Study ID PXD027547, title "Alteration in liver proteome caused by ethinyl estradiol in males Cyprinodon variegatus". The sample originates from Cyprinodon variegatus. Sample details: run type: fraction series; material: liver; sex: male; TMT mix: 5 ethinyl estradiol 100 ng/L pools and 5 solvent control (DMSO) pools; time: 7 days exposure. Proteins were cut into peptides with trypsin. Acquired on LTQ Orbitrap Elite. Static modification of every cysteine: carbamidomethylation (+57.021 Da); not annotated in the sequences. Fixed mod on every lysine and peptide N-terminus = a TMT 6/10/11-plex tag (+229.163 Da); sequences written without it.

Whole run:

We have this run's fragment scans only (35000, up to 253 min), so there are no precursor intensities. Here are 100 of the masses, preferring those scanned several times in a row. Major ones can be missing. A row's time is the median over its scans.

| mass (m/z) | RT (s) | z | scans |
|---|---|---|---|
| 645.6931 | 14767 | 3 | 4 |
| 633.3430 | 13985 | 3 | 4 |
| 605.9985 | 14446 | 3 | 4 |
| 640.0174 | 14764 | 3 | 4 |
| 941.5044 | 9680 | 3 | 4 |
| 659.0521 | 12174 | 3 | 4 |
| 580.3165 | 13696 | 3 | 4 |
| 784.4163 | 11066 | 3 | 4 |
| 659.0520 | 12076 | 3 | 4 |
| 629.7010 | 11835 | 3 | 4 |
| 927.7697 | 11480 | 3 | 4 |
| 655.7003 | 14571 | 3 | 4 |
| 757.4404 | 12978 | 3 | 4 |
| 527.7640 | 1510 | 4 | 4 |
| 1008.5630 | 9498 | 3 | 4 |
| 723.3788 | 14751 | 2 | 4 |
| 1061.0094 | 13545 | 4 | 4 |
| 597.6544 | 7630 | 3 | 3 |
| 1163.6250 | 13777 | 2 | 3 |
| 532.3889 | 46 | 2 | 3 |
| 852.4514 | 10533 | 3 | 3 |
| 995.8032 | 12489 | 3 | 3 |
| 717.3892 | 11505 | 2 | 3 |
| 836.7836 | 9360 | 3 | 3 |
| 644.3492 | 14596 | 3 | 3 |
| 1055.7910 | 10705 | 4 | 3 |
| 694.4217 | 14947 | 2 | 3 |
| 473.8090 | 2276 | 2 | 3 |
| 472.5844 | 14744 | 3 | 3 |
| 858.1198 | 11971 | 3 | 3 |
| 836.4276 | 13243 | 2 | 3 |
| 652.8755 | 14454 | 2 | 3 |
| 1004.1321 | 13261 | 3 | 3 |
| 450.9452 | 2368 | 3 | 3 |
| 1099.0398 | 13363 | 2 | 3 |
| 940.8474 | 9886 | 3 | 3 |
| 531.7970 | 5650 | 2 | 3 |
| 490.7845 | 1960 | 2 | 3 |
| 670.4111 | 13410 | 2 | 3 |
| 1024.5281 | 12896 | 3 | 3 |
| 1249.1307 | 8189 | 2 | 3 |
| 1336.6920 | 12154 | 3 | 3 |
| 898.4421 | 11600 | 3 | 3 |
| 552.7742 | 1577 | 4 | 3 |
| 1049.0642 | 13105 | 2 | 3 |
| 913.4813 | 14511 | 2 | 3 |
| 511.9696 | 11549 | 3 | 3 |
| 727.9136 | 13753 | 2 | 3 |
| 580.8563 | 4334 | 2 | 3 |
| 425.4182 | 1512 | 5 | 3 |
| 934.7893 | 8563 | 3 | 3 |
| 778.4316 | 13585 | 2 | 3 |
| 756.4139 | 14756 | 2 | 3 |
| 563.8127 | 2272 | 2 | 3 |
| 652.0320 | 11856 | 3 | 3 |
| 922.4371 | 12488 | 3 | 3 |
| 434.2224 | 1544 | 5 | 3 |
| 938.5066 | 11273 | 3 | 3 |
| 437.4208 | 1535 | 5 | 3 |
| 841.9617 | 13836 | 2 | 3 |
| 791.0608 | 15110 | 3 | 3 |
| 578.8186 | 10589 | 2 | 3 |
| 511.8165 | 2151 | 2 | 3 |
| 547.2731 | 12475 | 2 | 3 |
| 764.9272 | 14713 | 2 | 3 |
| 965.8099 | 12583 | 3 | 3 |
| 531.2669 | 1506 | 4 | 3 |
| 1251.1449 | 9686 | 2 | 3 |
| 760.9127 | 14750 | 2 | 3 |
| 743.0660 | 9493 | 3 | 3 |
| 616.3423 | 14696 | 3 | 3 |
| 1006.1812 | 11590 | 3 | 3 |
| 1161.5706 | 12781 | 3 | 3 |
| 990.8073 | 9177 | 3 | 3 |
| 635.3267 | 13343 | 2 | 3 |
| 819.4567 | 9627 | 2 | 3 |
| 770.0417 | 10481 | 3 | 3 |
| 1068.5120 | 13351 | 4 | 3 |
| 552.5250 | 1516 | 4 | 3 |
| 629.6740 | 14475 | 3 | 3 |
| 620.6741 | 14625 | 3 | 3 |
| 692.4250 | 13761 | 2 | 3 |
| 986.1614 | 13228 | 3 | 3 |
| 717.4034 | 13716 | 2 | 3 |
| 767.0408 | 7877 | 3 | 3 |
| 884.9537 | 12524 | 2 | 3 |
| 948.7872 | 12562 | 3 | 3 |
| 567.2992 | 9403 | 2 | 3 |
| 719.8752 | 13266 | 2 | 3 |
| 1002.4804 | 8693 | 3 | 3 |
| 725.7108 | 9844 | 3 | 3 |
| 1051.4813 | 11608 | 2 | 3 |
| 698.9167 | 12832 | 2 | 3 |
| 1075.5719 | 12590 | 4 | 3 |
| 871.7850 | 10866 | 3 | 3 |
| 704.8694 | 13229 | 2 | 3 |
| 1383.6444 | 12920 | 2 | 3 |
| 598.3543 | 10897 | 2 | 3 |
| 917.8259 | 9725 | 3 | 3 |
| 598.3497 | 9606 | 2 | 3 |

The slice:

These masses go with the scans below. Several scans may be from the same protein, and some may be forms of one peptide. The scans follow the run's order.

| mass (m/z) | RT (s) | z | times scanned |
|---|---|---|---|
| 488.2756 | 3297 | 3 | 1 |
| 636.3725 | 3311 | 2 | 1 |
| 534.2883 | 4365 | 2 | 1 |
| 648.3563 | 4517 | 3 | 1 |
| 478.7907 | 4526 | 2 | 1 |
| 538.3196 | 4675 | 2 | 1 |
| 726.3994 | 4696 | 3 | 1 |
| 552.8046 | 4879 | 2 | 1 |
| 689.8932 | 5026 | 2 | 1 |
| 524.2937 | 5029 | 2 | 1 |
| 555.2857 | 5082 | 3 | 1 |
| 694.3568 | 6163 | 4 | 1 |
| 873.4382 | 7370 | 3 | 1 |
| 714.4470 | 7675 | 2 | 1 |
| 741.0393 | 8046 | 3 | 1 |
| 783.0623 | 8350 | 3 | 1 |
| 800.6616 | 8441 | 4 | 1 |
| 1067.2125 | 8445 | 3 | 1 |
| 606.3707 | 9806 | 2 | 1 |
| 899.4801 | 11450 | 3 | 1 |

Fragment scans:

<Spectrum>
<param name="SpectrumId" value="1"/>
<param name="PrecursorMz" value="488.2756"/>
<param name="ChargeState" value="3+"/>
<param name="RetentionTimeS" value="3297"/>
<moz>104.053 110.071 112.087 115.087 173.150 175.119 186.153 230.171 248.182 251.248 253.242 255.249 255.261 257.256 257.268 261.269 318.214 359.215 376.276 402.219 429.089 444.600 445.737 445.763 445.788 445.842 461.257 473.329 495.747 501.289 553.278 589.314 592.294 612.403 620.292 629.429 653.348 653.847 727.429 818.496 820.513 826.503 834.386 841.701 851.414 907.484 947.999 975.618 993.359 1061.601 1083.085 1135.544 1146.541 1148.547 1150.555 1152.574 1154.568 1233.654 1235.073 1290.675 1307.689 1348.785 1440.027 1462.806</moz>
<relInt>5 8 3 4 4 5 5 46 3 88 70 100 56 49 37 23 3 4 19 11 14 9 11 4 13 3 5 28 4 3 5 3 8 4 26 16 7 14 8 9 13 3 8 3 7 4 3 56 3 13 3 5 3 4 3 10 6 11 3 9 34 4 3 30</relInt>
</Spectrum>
Assignment: GDSMVDRPK
Match confidence: high, 99%
From: Cytochrome P450 2J6-like (A0A3Q2FF88)
Marked peaks:
- 104.053: imm M
- 112.087: imm R-NH3
- 230.171: tag ion
- 376.276: y1+
- 402.219: b2+
- 461.257: a3+
- 473.329: y2+
- 495.747: b7++
- 592.294: a4+
- 612.403: y3-NH3+
- 620.292: b4+
- 629.429: y3+
- 727.429: y4-NH3+
- 826.503: y5-NH3+
- 834.386: b6+
- 1061.601: y7+
- 1462.806: precursor+

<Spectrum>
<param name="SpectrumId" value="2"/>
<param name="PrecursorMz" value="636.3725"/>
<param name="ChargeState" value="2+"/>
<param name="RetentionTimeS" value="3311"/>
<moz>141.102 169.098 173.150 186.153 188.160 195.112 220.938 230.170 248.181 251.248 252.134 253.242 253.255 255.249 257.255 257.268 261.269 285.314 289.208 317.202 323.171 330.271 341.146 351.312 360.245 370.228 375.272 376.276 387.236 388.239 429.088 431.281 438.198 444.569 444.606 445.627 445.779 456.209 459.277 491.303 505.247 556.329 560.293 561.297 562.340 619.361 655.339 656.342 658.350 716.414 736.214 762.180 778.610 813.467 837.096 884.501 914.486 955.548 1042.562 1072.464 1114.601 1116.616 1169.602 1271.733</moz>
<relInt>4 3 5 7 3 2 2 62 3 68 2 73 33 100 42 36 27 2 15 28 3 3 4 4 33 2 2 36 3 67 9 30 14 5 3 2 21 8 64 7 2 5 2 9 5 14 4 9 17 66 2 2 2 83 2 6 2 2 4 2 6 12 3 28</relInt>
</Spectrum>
Assignment: SAAPPGADK
Match confidence: high, 99%
From: Ribosomal protein S10 (A0A3Q2FWB5)
Marked peaks:
- 141.102: int. AP-CO
- 169.098: int. AP
- 195.112: int. PP
- 230.170: tag ion
- 252.134: int. PPG
- 289.208: a1+
- 317.202: b1+
- 323.171: int. APPG
- 341.146: int. PGAD
- 360.245: a2+
- 370.228: b2-H2O+
- 376.276: y1+
- 388.239: b2+
- 431.281: a3+
- 438.198: int. PPGAD
- 459.277: b3+
- 491.303: y2+
- 556.329: b4+
- 562.340: y3+
- 619.361: y4+
- 716.414: y5+
- 813.467: y6+
- 884.501: y7+
- 955.548: y8+
- 1271.733: precursor+

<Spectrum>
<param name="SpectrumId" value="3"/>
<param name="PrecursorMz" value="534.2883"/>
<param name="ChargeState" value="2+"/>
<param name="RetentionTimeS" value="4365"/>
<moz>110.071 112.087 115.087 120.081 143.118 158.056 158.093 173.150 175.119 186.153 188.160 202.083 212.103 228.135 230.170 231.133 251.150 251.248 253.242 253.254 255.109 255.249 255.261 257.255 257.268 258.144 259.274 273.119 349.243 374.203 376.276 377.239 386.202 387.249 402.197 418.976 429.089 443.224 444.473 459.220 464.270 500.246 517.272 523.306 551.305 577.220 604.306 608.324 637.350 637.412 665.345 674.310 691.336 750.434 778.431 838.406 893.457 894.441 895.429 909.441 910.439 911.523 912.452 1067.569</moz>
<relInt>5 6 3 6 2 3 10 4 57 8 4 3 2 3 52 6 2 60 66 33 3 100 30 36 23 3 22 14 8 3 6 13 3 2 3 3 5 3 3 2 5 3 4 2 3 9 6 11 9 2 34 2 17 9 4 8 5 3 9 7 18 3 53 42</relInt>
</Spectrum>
Assignment: FSSGGLDR
Match confidence: high, 99%
From: Heterogeneous nuclear ribonucleoprotein M (A0A3Q2DFE2)
Marked peaks:
- 112.087: imm R-NH3
- 120.081: imm F
- 158.093: y1-NH3+
- 175.119: y1+
- 202.083: int. SGG
- 228.135: int. GGL
- 230.170: tag ion
- 273.119: y2-NH3+
- 349.243: a1+
- 377.239: b1+
- 386.202: y3-NH3+
- 443.224: y4-NH3+
- 464.270: b2+
- 500.246: y5-NH3+
- 517.272: y5+
- 523.306: a3+
- 551.305: b3+
- 604.306: y6+
- 608.324: b4+
- 637.350: a5+
- 665.345: b5+
- 674.310: y7-NH3+
- 691.336: y7+
- 750.434: a6+
- 778.431: b6+
- 893.457: b7+
- 1067.569: precursor+

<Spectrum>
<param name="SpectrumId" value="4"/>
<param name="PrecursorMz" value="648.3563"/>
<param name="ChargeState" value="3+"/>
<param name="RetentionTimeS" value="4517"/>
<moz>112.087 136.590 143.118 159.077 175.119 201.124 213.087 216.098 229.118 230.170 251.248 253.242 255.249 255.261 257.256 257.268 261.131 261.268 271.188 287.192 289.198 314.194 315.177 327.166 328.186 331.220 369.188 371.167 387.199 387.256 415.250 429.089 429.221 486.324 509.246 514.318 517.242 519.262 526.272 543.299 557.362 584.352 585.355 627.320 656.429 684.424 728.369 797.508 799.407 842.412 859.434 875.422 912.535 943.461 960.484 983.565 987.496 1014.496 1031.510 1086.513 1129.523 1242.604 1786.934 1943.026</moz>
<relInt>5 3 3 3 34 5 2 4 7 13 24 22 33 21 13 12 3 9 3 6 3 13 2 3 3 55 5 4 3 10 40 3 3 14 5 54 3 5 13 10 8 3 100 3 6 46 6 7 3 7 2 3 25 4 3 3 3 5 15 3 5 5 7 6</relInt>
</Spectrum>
Assignment: GQVAVLDATNTTPDRR
Match confidence: high, 99%
From: 6-phosphofructo-2-kinase/fructose-2,6-bisphosphatase-like (A0A3Q2DUV8)
Marked peaks:
- 112.087: imm R-NH3
- 175.119: y1+
- 201.124: int. LD-CO
- 213.087: int. PD
- 216.098: int. TN
- 229.118: int. LD
- 230.170: tag ion
- 287.192: b1+
- 314.194: y2-NH3+
- 328.186: int. VLD
- 331.220: y2+
- 369.188: int. PDR
- 387.256: a2+
- 415.250: b2+
- 429.221: y3-NH3+
- 486.324: a3+
- 514.318: b3+
- 526.272: y4-NH3+
- 543.299: y4+
- 557.362: a4+
- 585.355: b4+
- 627.320: y5-NH3+
- 656.429: a5+
- 684.424: b5+
- 728.369: y6-NH3+
- 797.508: b6+
- 842.412: y7-NH3+
- 859.434: y7+
- 912.535: b7+
- 943.461: y8-NH3+
- 960.484: y8+
- 983.565: b8+
- 1014.496: y9-NH3+
- 1129.523: y10-NH3+
- 1242.604: y11-NH3+

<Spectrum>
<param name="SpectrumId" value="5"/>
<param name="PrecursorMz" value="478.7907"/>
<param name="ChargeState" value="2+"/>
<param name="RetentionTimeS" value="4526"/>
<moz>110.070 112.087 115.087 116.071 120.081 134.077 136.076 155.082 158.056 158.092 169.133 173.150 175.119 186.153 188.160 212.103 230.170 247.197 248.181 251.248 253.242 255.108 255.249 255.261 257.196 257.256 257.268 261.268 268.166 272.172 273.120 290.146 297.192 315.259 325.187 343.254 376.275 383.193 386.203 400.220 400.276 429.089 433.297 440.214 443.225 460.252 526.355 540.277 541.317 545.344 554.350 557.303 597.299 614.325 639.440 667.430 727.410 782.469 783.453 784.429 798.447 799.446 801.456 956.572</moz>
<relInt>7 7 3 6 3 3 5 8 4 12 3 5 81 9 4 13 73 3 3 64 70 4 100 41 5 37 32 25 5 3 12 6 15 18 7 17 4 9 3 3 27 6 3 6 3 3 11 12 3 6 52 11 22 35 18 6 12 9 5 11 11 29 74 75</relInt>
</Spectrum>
Assignment: LGPGLDR
Match confidence: high, 98%
From: Heterogeneous nuclear ribonucleoprotein M (A0A3Q2DFE2)
Marked peaks:
- 112.087: imm R-NH3
- 158.092: y1-NH3+
- 175.119: y1+
- 212.103: int. GPG
- 230.170: tag ion
- 268.166: int. PGL
- 273.120: y2-NH3+
- 290.146: y2+
- 315.259: a1+
- 325.187: int. GPGL
- 343.254: b1+
- 383.193: int. PGLD
- 386.203: y3-NH3+
- 400.276: b2+
- 443.225: y4-NH3+
- 460.252: y4+
- 526.355: a4+
- 540.277: y5-NH3+
- 554.350: b4+
- 557.303: y5+
- 597.299: y6-NH3+
- 614.325: y6+
- 639.440: a5+
- 667.430: b5+
- 782.469: b6+
- 956.572: precursor+

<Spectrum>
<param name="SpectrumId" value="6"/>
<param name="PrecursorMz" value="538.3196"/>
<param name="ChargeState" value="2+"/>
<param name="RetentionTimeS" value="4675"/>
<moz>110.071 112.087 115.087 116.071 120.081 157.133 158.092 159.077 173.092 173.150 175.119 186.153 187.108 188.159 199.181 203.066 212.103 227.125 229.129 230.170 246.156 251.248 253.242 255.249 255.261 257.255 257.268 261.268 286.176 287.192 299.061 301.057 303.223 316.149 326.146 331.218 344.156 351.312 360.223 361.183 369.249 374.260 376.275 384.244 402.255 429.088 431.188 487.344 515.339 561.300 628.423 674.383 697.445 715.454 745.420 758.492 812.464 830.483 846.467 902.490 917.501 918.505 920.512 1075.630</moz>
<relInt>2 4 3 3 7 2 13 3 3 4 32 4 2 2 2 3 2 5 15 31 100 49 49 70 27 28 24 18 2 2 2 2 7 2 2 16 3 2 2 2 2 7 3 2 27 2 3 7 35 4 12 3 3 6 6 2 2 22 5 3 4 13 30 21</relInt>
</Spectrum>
Assignment: TALLSDAR
Match confidence: high, 99%
From: Sidoreflexin (A0A3Q2EIB6)
Marked peaks:
- 112.087: imm R-NH3
- 158.092: y1-NH3+
- 175.119: y1+
- 203.066: int. SD
- 229.129: y2-NH3+
- 230.170: tag ion
- 246.156: y2+
- 303.223: a1+
- 316.149: int. LSD
- 331.218: b1+
- 344.156: y3-NH3+
- 361.183: y3+
- 374.260: a2+
- 384.244: b2-H2O+
- 402.255: b2+
- 431.188: y4-NH3+
- 487.344: a3+
- 515.339: b3+
- 561.300: y5+
- 628.423: b4+
- 674.383: y6+
- 697.445: b5-H2O+
- 715.454: b5+
- 745.420: y7+
- 812.464: b6-H2O+
- 830.483: b6+
- 1075.630: precursor+

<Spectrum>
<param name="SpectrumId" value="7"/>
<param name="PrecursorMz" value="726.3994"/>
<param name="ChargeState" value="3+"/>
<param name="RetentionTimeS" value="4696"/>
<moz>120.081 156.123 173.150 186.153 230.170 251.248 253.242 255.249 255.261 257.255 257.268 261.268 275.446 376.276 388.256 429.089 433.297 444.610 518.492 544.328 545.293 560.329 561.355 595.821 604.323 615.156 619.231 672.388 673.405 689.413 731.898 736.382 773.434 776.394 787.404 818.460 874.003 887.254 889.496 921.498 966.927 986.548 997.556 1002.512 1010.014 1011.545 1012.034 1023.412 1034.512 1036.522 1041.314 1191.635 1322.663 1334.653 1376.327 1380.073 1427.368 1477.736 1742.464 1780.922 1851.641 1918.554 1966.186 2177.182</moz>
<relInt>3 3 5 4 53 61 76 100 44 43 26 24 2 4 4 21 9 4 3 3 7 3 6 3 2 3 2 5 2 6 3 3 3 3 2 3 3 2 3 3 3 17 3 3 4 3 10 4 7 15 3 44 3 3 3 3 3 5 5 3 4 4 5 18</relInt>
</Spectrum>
Assignment: WESSKDPAEQQGK
Match confidence: high, 99%
From: Eukaryotic translation initiation factor 4 gamma 1 (A0A3Q2DMG8)
Marked peaks:
- 230.170: tag ion
- 376.276: y1+
- 388.256: a1+
- 433.297: y2+
- 544.328: y3-NH3+
- 545.293: b2+
- 561.355: y3+
- 604.323: a3+
- 672.388: y4-NH3+
- 689.413: y4+
- 736.382: b9-NH3++
- 773.434: y10++
- 818.460: y5+
- 889.496: y6+
- 986.548: y7+
- 1191.635: b6+
- 2177.182: precursor+

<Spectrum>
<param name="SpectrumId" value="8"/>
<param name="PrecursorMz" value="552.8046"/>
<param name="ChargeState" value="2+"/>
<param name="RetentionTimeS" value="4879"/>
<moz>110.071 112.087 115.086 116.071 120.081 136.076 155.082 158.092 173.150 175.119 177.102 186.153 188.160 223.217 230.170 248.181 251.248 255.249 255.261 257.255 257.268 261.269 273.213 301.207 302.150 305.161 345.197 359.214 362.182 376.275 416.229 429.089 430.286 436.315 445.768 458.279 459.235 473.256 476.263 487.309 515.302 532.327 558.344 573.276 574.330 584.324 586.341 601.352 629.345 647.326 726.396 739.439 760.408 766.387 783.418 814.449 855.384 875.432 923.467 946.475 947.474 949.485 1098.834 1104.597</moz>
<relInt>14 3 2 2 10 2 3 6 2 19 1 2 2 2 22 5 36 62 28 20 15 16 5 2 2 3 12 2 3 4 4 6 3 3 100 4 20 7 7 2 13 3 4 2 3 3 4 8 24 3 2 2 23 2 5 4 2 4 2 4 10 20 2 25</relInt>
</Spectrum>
Assignment: DLGNPGFR
Match confidence: fairly high, 95%
From: Ribosomal protein L7-like 1 (A0A3Q2G865)
Marked peaks:
- 112.087: imm R-NH3
- 120.081: imm F
- 158.092: y1-NH3+
- 175.119: y1+
- 230.170: tag ion
- 302.150: int. PGF
- 305.161: y2-NH3+
- 345.197: b1+
- 362.182: y3-NH3+
- 430.286: a2+
- 458.279: b2+
- 459.235: y4-NH3+
- 476.263: y4+
- 487.309: a3+
- 515.302: b3+
- 573.276: y5-NH3+
- 601.352: a4+
- 629.345: b4+
- 647.326: y6+
- 726.396: b5+
- 760.408: y7+
- 766.387: b6-NH3+
- 783.418: b6+
- 1104.597: precursor+

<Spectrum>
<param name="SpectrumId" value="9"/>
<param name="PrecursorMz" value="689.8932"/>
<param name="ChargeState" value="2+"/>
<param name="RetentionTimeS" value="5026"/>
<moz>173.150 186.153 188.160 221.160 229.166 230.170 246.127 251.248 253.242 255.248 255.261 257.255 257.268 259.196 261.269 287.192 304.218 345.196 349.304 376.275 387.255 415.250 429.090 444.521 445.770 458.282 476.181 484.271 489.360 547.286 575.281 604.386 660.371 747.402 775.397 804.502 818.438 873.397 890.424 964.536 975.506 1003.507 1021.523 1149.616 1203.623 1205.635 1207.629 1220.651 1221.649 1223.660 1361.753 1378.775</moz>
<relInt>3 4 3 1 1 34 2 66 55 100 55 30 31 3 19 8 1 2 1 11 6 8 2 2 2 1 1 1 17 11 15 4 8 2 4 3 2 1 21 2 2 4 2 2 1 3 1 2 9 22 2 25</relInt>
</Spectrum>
Assignment: GQCISDLK
Match confidence: high, 99%
From: 6-phosphofructo-2-kinase/fructose-2,6-bisphosphatase-like (A0A3Q2DUV8)
Marked peaks:
- 230.170: tag ion
- 259.196: a1+
- 287.192: b1+
- 376.275: y1+
- 387.255: a2+
- 415.250: b2+
- 489.360: y2+
- 547.286: a3+
- 575.281: b3+
- 604.386: y3+
- 747.402: a5+
- 775.397: b5+
- 804.502: y5+
- 873.397: b6-NH3+
- 890.424: b6+
- 964.536: y6+
- 1003.507: b7+
- 1378.775: precursor+

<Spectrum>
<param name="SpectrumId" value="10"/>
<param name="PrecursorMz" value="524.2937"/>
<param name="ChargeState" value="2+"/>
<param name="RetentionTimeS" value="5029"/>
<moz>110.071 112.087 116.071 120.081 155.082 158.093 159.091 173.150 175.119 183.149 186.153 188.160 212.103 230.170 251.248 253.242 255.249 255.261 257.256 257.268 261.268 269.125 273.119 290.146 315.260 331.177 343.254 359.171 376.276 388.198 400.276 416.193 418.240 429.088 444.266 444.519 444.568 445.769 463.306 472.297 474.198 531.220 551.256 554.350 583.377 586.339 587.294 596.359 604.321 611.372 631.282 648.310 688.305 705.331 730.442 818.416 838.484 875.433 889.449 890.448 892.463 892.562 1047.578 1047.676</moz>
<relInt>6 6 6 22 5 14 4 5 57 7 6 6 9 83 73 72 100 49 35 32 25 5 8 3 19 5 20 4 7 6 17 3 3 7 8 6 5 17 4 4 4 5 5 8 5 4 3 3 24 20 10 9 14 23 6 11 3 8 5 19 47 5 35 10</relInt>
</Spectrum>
Assignment: LGPGGFDR
Match confidence: high, 99%
From: Heterogeneous nuclear ribonucleoprotein M (A0A3Q2DFE2)
Marked peaks:
- 112.087: imm R-NH3
- 120.081: imm F
- 158.093: y1-NH3+
- 175.119: y1+
- 212.103: int. GPG
- 230.170: tag ion
- 269.125: int. GPGG
- 273.119: y2-NH3+
- 290.146: y2+
- 315.260: a1+
- 343.254: b1+
- 359.171: int. PGGF
- 400.276: b2+
- 474.198: int. PGGFD
- 551.256: y5+
- 554.350: b4+
- 583.377: a5+
- 611.372: b5+
- 631.282: y6-NH3+
- 648.310: y6+
- 688.305: y7-NH3+
- 705.331: y7+
- 1047.578: precursor+

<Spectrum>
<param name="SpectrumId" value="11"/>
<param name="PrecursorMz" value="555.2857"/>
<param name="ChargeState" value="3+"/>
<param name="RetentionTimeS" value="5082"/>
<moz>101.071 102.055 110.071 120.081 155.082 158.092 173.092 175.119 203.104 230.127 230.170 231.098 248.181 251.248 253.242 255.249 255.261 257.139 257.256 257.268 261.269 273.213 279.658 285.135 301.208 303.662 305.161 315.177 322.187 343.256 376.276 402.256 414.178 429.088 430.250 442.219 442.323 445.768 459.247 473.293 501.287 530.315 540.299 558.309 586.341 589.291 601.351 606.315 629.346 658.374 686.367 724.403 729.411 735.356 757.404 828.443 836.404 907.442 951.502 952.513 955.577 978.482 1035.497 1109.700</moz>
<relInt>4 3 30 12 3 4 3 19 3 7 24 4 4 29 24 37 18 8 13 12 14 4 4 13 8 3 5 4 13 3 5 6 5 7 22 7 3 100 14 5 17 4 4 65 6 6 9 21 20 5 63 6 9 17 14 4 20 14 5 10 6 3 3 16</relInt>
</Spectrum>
Assignment: AEAGAGAATEFHFR
Match confidence: high, 99%
From: Ribosomal protein S10 (A0A3Q2FWB5)
Marked peaks:
- 102.055: imm E
- 110.071: imm H
- 120.081: imm F
- 155.082: int. AT-H2O
- 158.092: y1-NH3+
- 173.092: int. AT
- 175.119: y1+
- 203.104: int. TE-CO
- 230.127: y3++
- 230.170: tag ion
- 231.098: int. TE
- 257.139: int. FH-CO
- 273.213: a1+
- 285.135: int. FH
- 301.208: b1+
- 303.662: y4++
- 305.161: y2-NH3+
- 322.187: y2+
- 402.256: a2+
- 414.178: int. EFH
- 430.250: b2+
- 442.219: y3-NH3+
- 459.247: y3+
- 473.293: a3+
- 501.287: b3+
- 530.315: a4+
- 540.299: b4-H2O+
- 558.309: b4+
- 589.291: y4-NH3+
- 601.351: a5+
- 606.315: y4+
- 629.346: b5+
- 658.374: a6+
- 686.367: b6+
- 729.411: a7+
- 735.356: y5+
- 757.404: b7+
- 828.443: b8+
- 836.404: y6+
- 907.442: y7+
- 978.482: y8+
- 1035.497: y9+

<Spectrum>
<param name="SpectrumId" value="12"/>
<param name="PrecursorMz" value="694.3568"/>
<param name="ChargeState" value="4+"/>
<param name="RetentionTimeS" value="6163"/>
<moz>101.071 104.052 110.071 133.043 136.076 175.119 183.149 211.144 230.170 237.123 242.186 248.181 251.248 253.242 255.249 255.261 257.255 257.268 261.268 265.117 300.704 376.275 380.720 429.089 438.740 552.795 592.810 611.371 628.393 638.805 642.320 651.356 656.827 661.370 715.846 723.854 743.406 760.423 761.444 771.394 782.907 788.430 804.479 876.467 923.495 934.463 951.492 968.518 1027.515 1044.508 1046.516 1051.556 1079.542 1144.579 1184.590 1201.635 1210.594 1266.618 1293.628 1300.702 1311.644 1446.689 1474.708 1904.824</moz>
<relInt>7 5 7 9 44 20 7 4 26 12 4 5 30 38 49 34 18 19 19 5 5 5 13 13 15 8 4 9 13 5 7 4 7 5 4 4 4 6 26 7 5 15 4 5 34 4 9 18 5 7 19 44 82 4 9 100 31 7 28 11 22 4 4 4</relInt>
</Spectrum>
Assignment: RIECYQMTYVPLDDNKDR
Match confidence: high, 99%
From: 6-phosphofructo-2-kinase/fructose-2,6-bisphosphatase-like (A0A3Q2DUV8)
Marked peaks:
- 101.071: imm Q
- 104.052: imm M
- 133.043: imm C(cam)
- 136.076: imm Y
- 175.119: y1+
- 183.149: int. PL-CO
- 211.144: int. PL
- 230.170: tag ion
- 237.123: int. TY-CO
- 265.117: int. TY
- 438.740: y5++
- 552.795: y7++
- 592.810: y8-NH3++
- 611.371: b3-NH3+
- 628.393: b3+
- 761.444: y4+
- 771.394: b4-NH3+
- 782.907: y11++
- 788.430: b4+
- 876.467: y5+
- 923.495: a5+
- 934.463: b5-NH3+
- 951.492: b5+
- 1051.556: a6+
- 1079.542: b6+
- 1184.590: y8-NH3+
- 1201.635: y8+
- 1210.594: b7+
- 1293.628: b8-H2O+
- 1300.702: y9+
- 1311.644: b8+
- 1474.708: b9+

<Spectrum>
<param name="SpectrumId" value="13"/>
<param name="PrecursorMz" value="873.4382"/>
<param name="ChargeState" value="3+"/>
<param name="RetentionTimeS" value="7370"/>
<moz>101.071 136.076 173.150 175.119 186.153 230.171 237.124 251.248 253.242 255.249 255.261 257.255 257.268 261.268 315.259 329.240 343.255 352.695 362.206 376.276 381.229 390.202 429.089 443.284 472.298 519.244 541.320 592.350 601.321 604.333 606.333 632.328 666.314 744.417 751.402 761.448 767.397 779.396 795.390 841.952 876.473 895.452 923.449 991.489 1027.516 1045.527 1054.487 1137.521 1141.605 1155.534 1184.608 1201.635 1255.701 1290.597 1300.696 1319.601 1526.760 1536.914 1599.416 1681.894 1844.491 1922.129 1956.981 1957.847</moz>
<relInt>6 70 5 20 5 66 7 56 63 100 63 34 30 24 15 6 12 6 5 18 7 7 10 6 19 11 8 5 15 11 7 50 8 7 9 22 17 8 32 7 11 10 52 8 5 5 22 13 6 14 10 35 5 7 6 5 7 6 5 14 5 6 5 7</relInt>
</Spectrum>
Compared with scan 12, this peptide measures about 156.11 Da lighter. Shared peaks include scan 12's y1+, y4+, y5+, y8+ and y9+. Moved by the same mass: that scan's b3+ to 472.298 (b2+ here), b4+ to 632.328 (b3+ here), b5+ to 795.390 (b4+ here), b6+ to 923.449 (b5+ here), b7+ to 1054.487 (b6+ here).
Assignment: IECYQMTYVPLDDNKDR
Match confidence: high, 99%
From: 6-phosphofructo-2-kinase/fructose-2,6-bisphosphatase-like (A0A3Q2DUV8)
Marked peaks:
- 101.071: imm Q
- 136.076: imm Y
- 175.119: y1+
- 230.171: tag ion
- 315.259: a1+
- 343.255: b1+
- 381.229: y4++
- 472.298: b2+
- 601.321: y8++
- 604.333: a3+
- 632.328: b3+
- 744.417: y4-NH3+
- 761.448: y4+
- 767.397: a4+
- 795.390: b4+
- 876.473: y5+
- 895.452: a5+
- 923.449: b5+
- 1054.487: b6+
- 1137.521: b7-H2O+
- 1155.534: b7+
- 1184.608: y8-NH3+
- 1201.635: y8+
- 1300.696: y9+

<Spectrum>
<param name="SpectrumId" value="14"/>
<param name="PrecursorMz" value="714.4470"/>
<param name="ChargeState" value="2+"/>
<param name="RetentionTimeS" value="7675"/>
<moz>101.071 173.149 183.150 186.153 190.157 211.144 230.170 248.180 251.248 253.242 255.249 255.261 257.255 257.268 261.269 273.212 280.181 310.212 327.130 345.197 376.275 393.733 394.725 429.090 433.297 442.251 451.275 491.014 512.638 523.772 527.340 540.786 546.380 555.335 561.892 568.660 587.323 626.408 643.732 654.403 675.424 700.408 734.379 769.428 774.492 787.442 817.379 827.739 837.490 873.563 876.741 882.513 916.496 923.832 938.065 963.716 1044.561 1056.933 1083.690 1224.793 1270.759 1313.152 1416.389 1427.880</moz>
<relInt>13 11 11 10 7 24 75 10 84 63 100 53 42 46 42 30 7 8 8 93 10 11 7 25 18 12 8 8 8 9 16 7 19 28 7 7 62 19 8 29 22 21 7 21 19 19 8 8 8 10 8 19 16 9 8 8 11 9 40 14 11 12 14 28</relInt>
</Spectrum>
Assignment: DPLVVELGK
Match confidence: high, 99%
From: peptidylprolyl isomerase (A0A3Q2C6Y7)
Marked peaks:
- 230.170: tag ion
- 310.212: int. PLV
- 345.197: b1+
- 376.275: y1+
- 433.297: y2+
- 442.251: b2+
- 527.340: a3+
- 546.380: y3+
- 555.335: b3+
- 626.408: a4+
- 654.403: b4+
- 675.424: y4+
- 774.492: y5+
- 873.563: y6+
- 882.513: b6+
- 1083.690: y8+
- 1427.880: precursor+

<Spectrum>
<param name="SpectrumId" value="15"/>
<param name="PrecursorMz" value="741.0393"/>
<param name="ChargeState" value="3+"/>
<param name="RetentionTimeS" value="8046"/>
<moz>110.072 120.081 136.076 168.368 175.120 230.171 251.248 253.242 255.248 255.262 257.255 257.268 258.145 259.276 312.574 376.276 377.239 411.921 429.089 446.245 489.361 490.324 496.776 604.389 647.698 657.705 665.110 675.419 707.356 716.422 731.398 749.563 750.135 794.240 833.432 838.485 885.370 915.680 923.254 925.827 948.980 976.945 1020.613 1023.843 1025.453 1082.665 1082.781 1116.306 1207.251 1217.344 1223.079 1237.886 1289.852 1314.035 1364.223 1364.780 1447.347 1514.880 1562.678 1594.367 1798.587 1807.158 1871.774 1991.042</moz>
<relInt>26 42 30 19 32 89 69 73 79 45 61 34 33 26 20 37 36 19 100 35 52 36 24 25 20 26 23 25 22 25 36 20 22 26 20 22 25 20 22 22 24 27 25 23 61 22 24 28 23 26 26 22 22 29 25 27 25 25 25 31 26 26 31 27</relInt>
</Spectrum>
Assignment: DTFNTCGMVQYADIK
Match confidence: high, 99%
From: Heterogeneous nuclear ribonucleoprotein M (A0A3Q2DFE2)
Marked peaks:
- 120.081: imm F
- 136.076: imm Y
- 230.171: tag ion
- 376.276: y1+
- 446.245: b2+
- 489.361: y2+
- 604.389: y3+
- 675.419: y4+
- 707.356: b4+
- 838.485: y5+
- 1025.453: b7+

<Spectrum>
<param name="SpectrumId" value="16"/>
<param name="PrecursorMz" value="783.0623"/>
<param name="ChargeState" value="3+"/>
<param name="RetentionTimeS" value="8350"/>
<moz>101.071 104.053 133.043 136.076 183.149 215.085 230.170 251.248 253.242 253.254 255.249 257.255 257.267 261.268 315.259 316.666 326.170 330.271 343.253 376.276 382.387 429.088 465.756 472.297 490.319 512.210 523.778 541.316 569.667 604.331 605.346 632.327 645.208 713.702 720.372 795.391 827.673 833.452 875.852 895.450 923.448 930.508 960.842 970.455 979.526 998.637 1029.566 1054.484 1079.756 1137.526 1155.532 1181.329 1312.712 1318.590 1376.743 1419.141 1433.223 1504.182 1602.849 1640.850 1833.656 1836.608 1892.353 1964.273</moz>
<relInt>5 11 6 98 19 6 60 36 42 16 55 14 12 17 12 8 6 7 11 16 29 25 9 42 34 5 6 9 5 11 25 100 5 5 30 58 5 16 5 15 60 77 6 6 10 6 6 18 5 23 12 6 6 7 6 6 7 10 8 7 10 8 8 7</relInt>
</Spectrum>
Compared with scan 13, the neutral mass is about 271.13 Da lighter. The peaks in common include scan 13's b1+, b2+, b3+, b4+, b5+, b6+ and b7+. Shifted by that mass, divided by the ion's charge: scan 13's y4+ to 490.319 (y2+ here), y5+ to 605.346 (y3+ here), y8+ to 930.508 (y6+ here), y8++ to 465.756 (y6++ here), y9+ to 1029.566 (y7+ here).
Assignment: IECYQMTYVPLDDNK
Match confidence: high, 99%
From: 6-phosphofructo-2-kinase/fructose-2,6-bisphosphatase-like (A0A3Q2DUV8)
Marked peaks:
- 101.071: imm Q
- 104.053: imm M
- 133.043: imm C(cam)
- 136.076: imm Y
- 230.170: tag ion
- 315.259: a1+
- 326.170: int. PLD
- 343.253: b1+
- 376.276: y1+
- 465.756: y6++
- 472.297: b2+
- 490.319: y2+
- 604.331: a3+
- 605.346: y3+
- 632.327: b3+
- 720.372: y4+
- 795.391: b4+
- 833.452: y5+
- 895.450: a5+
- 923.448: b5+
- 930.508: y6+
- 1029.566: y7+
- 1054.484: b6+
- 1137.526: b7-H2O+
- 1155.532: b7+
- 1318.590: b8+

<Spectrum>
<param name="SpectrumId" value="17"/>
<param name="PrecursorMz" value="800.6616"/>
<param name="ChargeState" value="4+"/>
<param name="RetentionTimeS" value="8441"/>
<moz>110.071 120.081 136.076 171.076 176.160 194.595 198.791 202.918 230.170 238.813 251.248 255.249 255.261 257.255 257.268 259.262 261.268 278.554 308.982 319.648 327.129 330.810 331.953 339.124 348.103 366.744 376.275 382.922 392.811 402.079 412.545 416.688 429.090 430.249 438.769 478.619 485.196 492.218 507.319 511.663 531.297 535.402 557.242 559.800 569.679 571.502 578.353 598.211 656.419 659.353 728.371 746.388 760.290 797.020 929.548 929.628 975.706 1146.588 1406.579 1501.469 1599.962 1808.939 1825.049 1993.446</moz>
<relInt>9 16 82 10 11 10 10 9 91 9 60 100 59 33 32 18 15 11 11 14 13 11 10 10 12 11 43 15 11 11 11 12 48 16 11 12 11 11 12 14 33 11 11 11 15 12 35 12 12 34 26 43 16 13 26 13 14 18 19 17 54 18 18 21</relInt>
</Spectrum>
Assignment: EATQSYNSYEFFKPDNLEAMK
Match confidence: fairly high, 90%
From: 6-phosphofructo-2-kinase/fructose-2,6-bisphosphatase-like (A0A3Q2DUV8)
Marked peaks:
- 120.081: imm F
- 136.076: imm Y
- 230.170: tag ion
- 327.129: int. PDN
- 376.275: y1+
- 430.249: b2+
- 507.319: y2+
- 531.297: b3+
- 578.353: y3+
- 659.353: b4+
- 728.371: b5-H2O+
- 746.388: b5+

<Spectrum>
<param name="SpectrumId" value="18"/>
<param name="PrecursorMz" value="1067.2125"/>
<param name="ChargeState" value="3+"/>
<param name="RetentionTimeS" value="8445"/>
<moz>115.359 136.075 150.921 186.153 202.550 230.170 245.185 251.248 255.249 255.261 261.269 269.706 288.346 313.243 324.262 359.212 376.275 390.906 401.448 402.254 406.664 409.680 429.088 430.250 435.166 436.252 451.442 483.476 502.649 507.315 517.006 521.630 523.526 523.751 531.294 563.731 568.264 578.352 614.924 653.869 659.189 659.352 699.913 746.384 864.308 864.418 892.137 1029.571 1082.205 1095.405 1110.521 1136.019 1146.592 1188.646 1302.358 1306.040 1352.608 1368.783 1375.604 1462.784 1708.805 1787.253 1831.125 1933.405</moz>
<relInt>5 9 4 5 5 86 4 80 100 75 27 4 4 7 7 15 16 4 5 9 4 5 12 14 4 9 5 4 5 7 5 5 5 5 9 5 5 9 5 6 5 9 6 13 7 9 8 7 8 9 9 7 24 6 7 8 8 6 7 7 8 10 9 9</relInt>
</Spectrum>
The same neutral mass as scan 17, in a different charge state and at about the same time. The peaks in common include scan 17's b2+, b3+, b4+, b5+, y1+, y2+ and y3+.
Assignment: EATQSYNSYEFFKPDNLEAMK
Match confidence: high, 99%
From: 6-phosphofructo-2-kinase/fructose-2,6-bisphosphatase-like (A0A3Q2DUV8)
Marked peaks:
- 136.075: imm Y
- 230.170: tag ion
- 359.212: b1+
- 376.275: y1+
- 402.254: a2+
- 430.250: b2+
- 507.315: y2+
- 531.294: b3+
- 578.352: y3+
- 659.352: b4+
- 746.384: b5+
- 1110.521: b8+
- 1146.592: y8+

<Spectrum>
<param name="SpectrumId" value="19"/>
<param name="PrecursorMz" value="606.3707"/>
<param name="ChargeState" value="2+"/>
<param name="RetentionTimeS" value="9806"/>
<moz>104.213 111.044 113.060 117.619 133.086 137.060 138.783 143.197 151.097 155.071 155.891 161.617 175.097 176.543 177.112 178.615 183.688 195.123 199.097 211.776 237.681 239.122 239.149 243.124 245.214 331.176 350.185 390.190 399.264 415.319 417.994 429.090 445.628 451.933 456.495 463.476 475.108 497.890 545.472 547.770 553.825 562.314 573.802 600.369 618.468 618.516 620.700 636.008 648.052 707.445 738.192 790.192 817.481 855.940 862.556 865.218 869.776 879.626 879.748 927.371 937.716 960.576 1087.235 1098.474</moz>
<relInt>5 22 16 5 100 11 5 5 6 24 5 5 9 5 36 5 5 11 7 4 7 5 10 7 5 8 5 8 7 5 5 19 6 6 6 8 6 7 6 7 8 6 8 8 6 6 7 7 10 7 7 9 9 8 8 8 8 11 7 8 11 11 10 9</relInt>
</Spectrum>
Assignment: unassigned

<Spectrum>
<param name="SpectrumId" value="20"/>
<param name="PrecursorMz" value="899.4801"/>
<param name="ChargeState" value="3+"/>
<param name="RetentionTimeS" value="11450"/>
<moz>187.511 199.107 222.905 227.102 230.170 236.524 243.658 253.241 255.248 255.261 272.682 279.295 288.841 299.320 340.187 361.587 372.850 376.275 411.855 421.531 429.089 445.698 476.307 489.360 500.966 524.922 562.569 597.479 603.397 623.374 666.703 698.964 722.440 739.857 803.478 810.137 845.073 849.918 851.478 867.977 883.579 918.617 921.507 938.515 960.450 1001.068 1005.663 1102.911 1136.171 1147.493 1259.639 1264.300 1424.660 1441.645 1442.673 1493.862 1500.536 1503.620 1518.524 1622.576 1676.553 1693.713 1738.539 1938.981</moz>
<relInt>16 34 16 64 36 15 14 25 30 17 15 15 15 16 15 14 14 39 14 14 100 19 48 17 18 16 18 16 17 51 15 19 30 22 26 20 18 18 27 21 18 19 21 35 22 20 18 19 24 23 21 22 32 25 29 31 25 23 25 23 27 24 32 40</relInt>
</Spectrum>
Assignment: VFFVESICDDPEIIAENIK
Match confidence: high, 99%
From: 6-phosphofructo-2-kinase/fructose-2,6-bisphosphatase-like (A0A3Q2DUV8)
Marked peaks:
- 230.170: tag ion
- 376.275: y1+
- 476.307: b2+
- 489.360: y2+
- 603.397: y3+
- 623.374: b3+
- 722.440: b4+
- 803.478: y5+
- 851.478: b5+
- 938.515: b6+

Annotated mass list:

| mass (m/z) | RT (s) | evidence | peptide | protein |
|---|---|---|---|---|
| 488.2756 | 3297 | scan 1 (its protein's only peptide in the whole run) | GDSMVDRPK | Cytochrome P450 2J6-like (A0A3Q2FF88) (rests on one peptide) |
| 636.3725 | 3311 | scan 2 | SAAPPGADK | Ribosomal protein S10 (A0A3Q2FWB5) |
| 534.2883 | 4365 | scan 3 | FSSGGLDR | Heterogeneous nuclear ribonucleoprotein M (A0A3Q2DFE2) |
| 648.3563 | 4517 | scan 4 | GQVAVLDATNTTPDRR | 6-phosphofructo-2-kinase/fructose-2,6-bisphosphatase-like (A0A3Q2DUV8) |
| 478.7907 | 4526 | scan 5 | LGPGLDR | Heterogeneous nuclear ribonucleoprotein M (A0A3Q2DFE2) |
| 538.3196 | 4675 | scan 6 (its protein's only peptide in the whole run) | TALLSDAR | Sidoreflexin (A0A3Q2EIB6) (rests on one peptide) |
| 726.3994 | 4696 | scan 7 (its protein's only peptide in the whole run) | WESSKDPAEQQGK | Eukaryotic translation initiation factor 4 gamma 1 (A0A3Q2DMG8) (rests on one peptide) |
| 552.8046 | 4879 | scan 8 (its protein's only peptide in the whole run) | DLGNPGFR | Ribosomal protein L7-like 1 (A0A3Q2G865) (rests on one peptide) |
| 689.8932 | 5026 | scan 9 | GQCISDLK | 6-phosphofructo-2-kinase/fructose-2,6-bisphosphatase-like (A0A3Q2DUV8) |
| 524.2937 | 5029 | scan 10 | LGPGGFDR | Heterogeneous nuclear ribonucleoprotein M (A0A3Q2DFE2) |
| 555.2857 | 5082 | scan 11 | AEAGAGAATEFHFR | Ribosomal protein S10 (A0A3Q2FWB5) |
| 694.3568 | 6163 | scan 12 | RIECYQMTYVPLDDNKDR | 6-phosphofructo-2-kinase/fructose-2,6-bisphosphatase-like (A0A3Q2DUV8) |
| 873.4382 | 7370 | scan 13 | IECYQMTYVPLDDNKDR | 6-phosphofructo-2-kinase/fructose-2,6-bisphosphatase-like (A0A3Q2DUV8) |
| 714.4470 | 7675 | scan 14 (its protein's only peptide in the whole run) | DPLVVELGK | peptidylprolyl isomerase (A0A3Q2C6Y7) (rests on one peptide) |
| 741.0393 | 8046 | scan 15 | DTFNTCGMVQYADIK | Heterogeneous nuclear ribonucleoprotein M (A0A3Q2DFE2) |
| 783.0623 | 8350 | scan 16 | IECYQMTYVPLDDNK | 6-phosphofructo-2-kinase/fructose-2,6-bisphosphatase-like (A0A3Q2DUV8) |
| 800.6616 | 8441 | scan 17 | EATQSYNSYEFFKPDNLEAMK | 6-phosphofructo-2-kinase/fructose-2,6-bisphosphatase-like (A0A3Q2DUV8) |
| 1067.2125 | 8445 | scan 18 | EATQSYNSYEFFKPDNLEAMK | 6-phosphofructo-2-kinase/fructose-2,6-bisphosphatase-like (A0A3Q2DUV8) |
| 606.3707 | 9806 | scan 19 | unknown | - |
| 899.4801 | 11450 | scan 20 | VFFVESICDDPEIIAENIK | 6-phosphofructo-2-kinase/fructose-2,6-bisphosphatase-like (A0A3Q2DUV8) |

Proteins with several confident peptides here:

- Scans 2 and 11: 2 peptides of Ribosomal protein S10 (A0A3Q2FWB5). These scans cover residues 131-139 and 141-154 of its 166 residues.
- Scans 3, 5, 10 and 15: 4 peptides of Heterogeneous nuclear ribonucleoprotein M (A0A3Q2DFE2). These scans cover residues 485-491, 499-506, 554-561 and 630-644 of its 689 residues.
- Scans 4, 9, 12, 13, 16, 17, 18 and 20: 7 peptides of 6-phosphofructo-2-kinase/fructose-2,6-bisphosphatase-like (A0A3Q2DUV8). These scans cover residues 82-102, 124-139, 153-171, 195-212 and 292-299 of its 470 residues.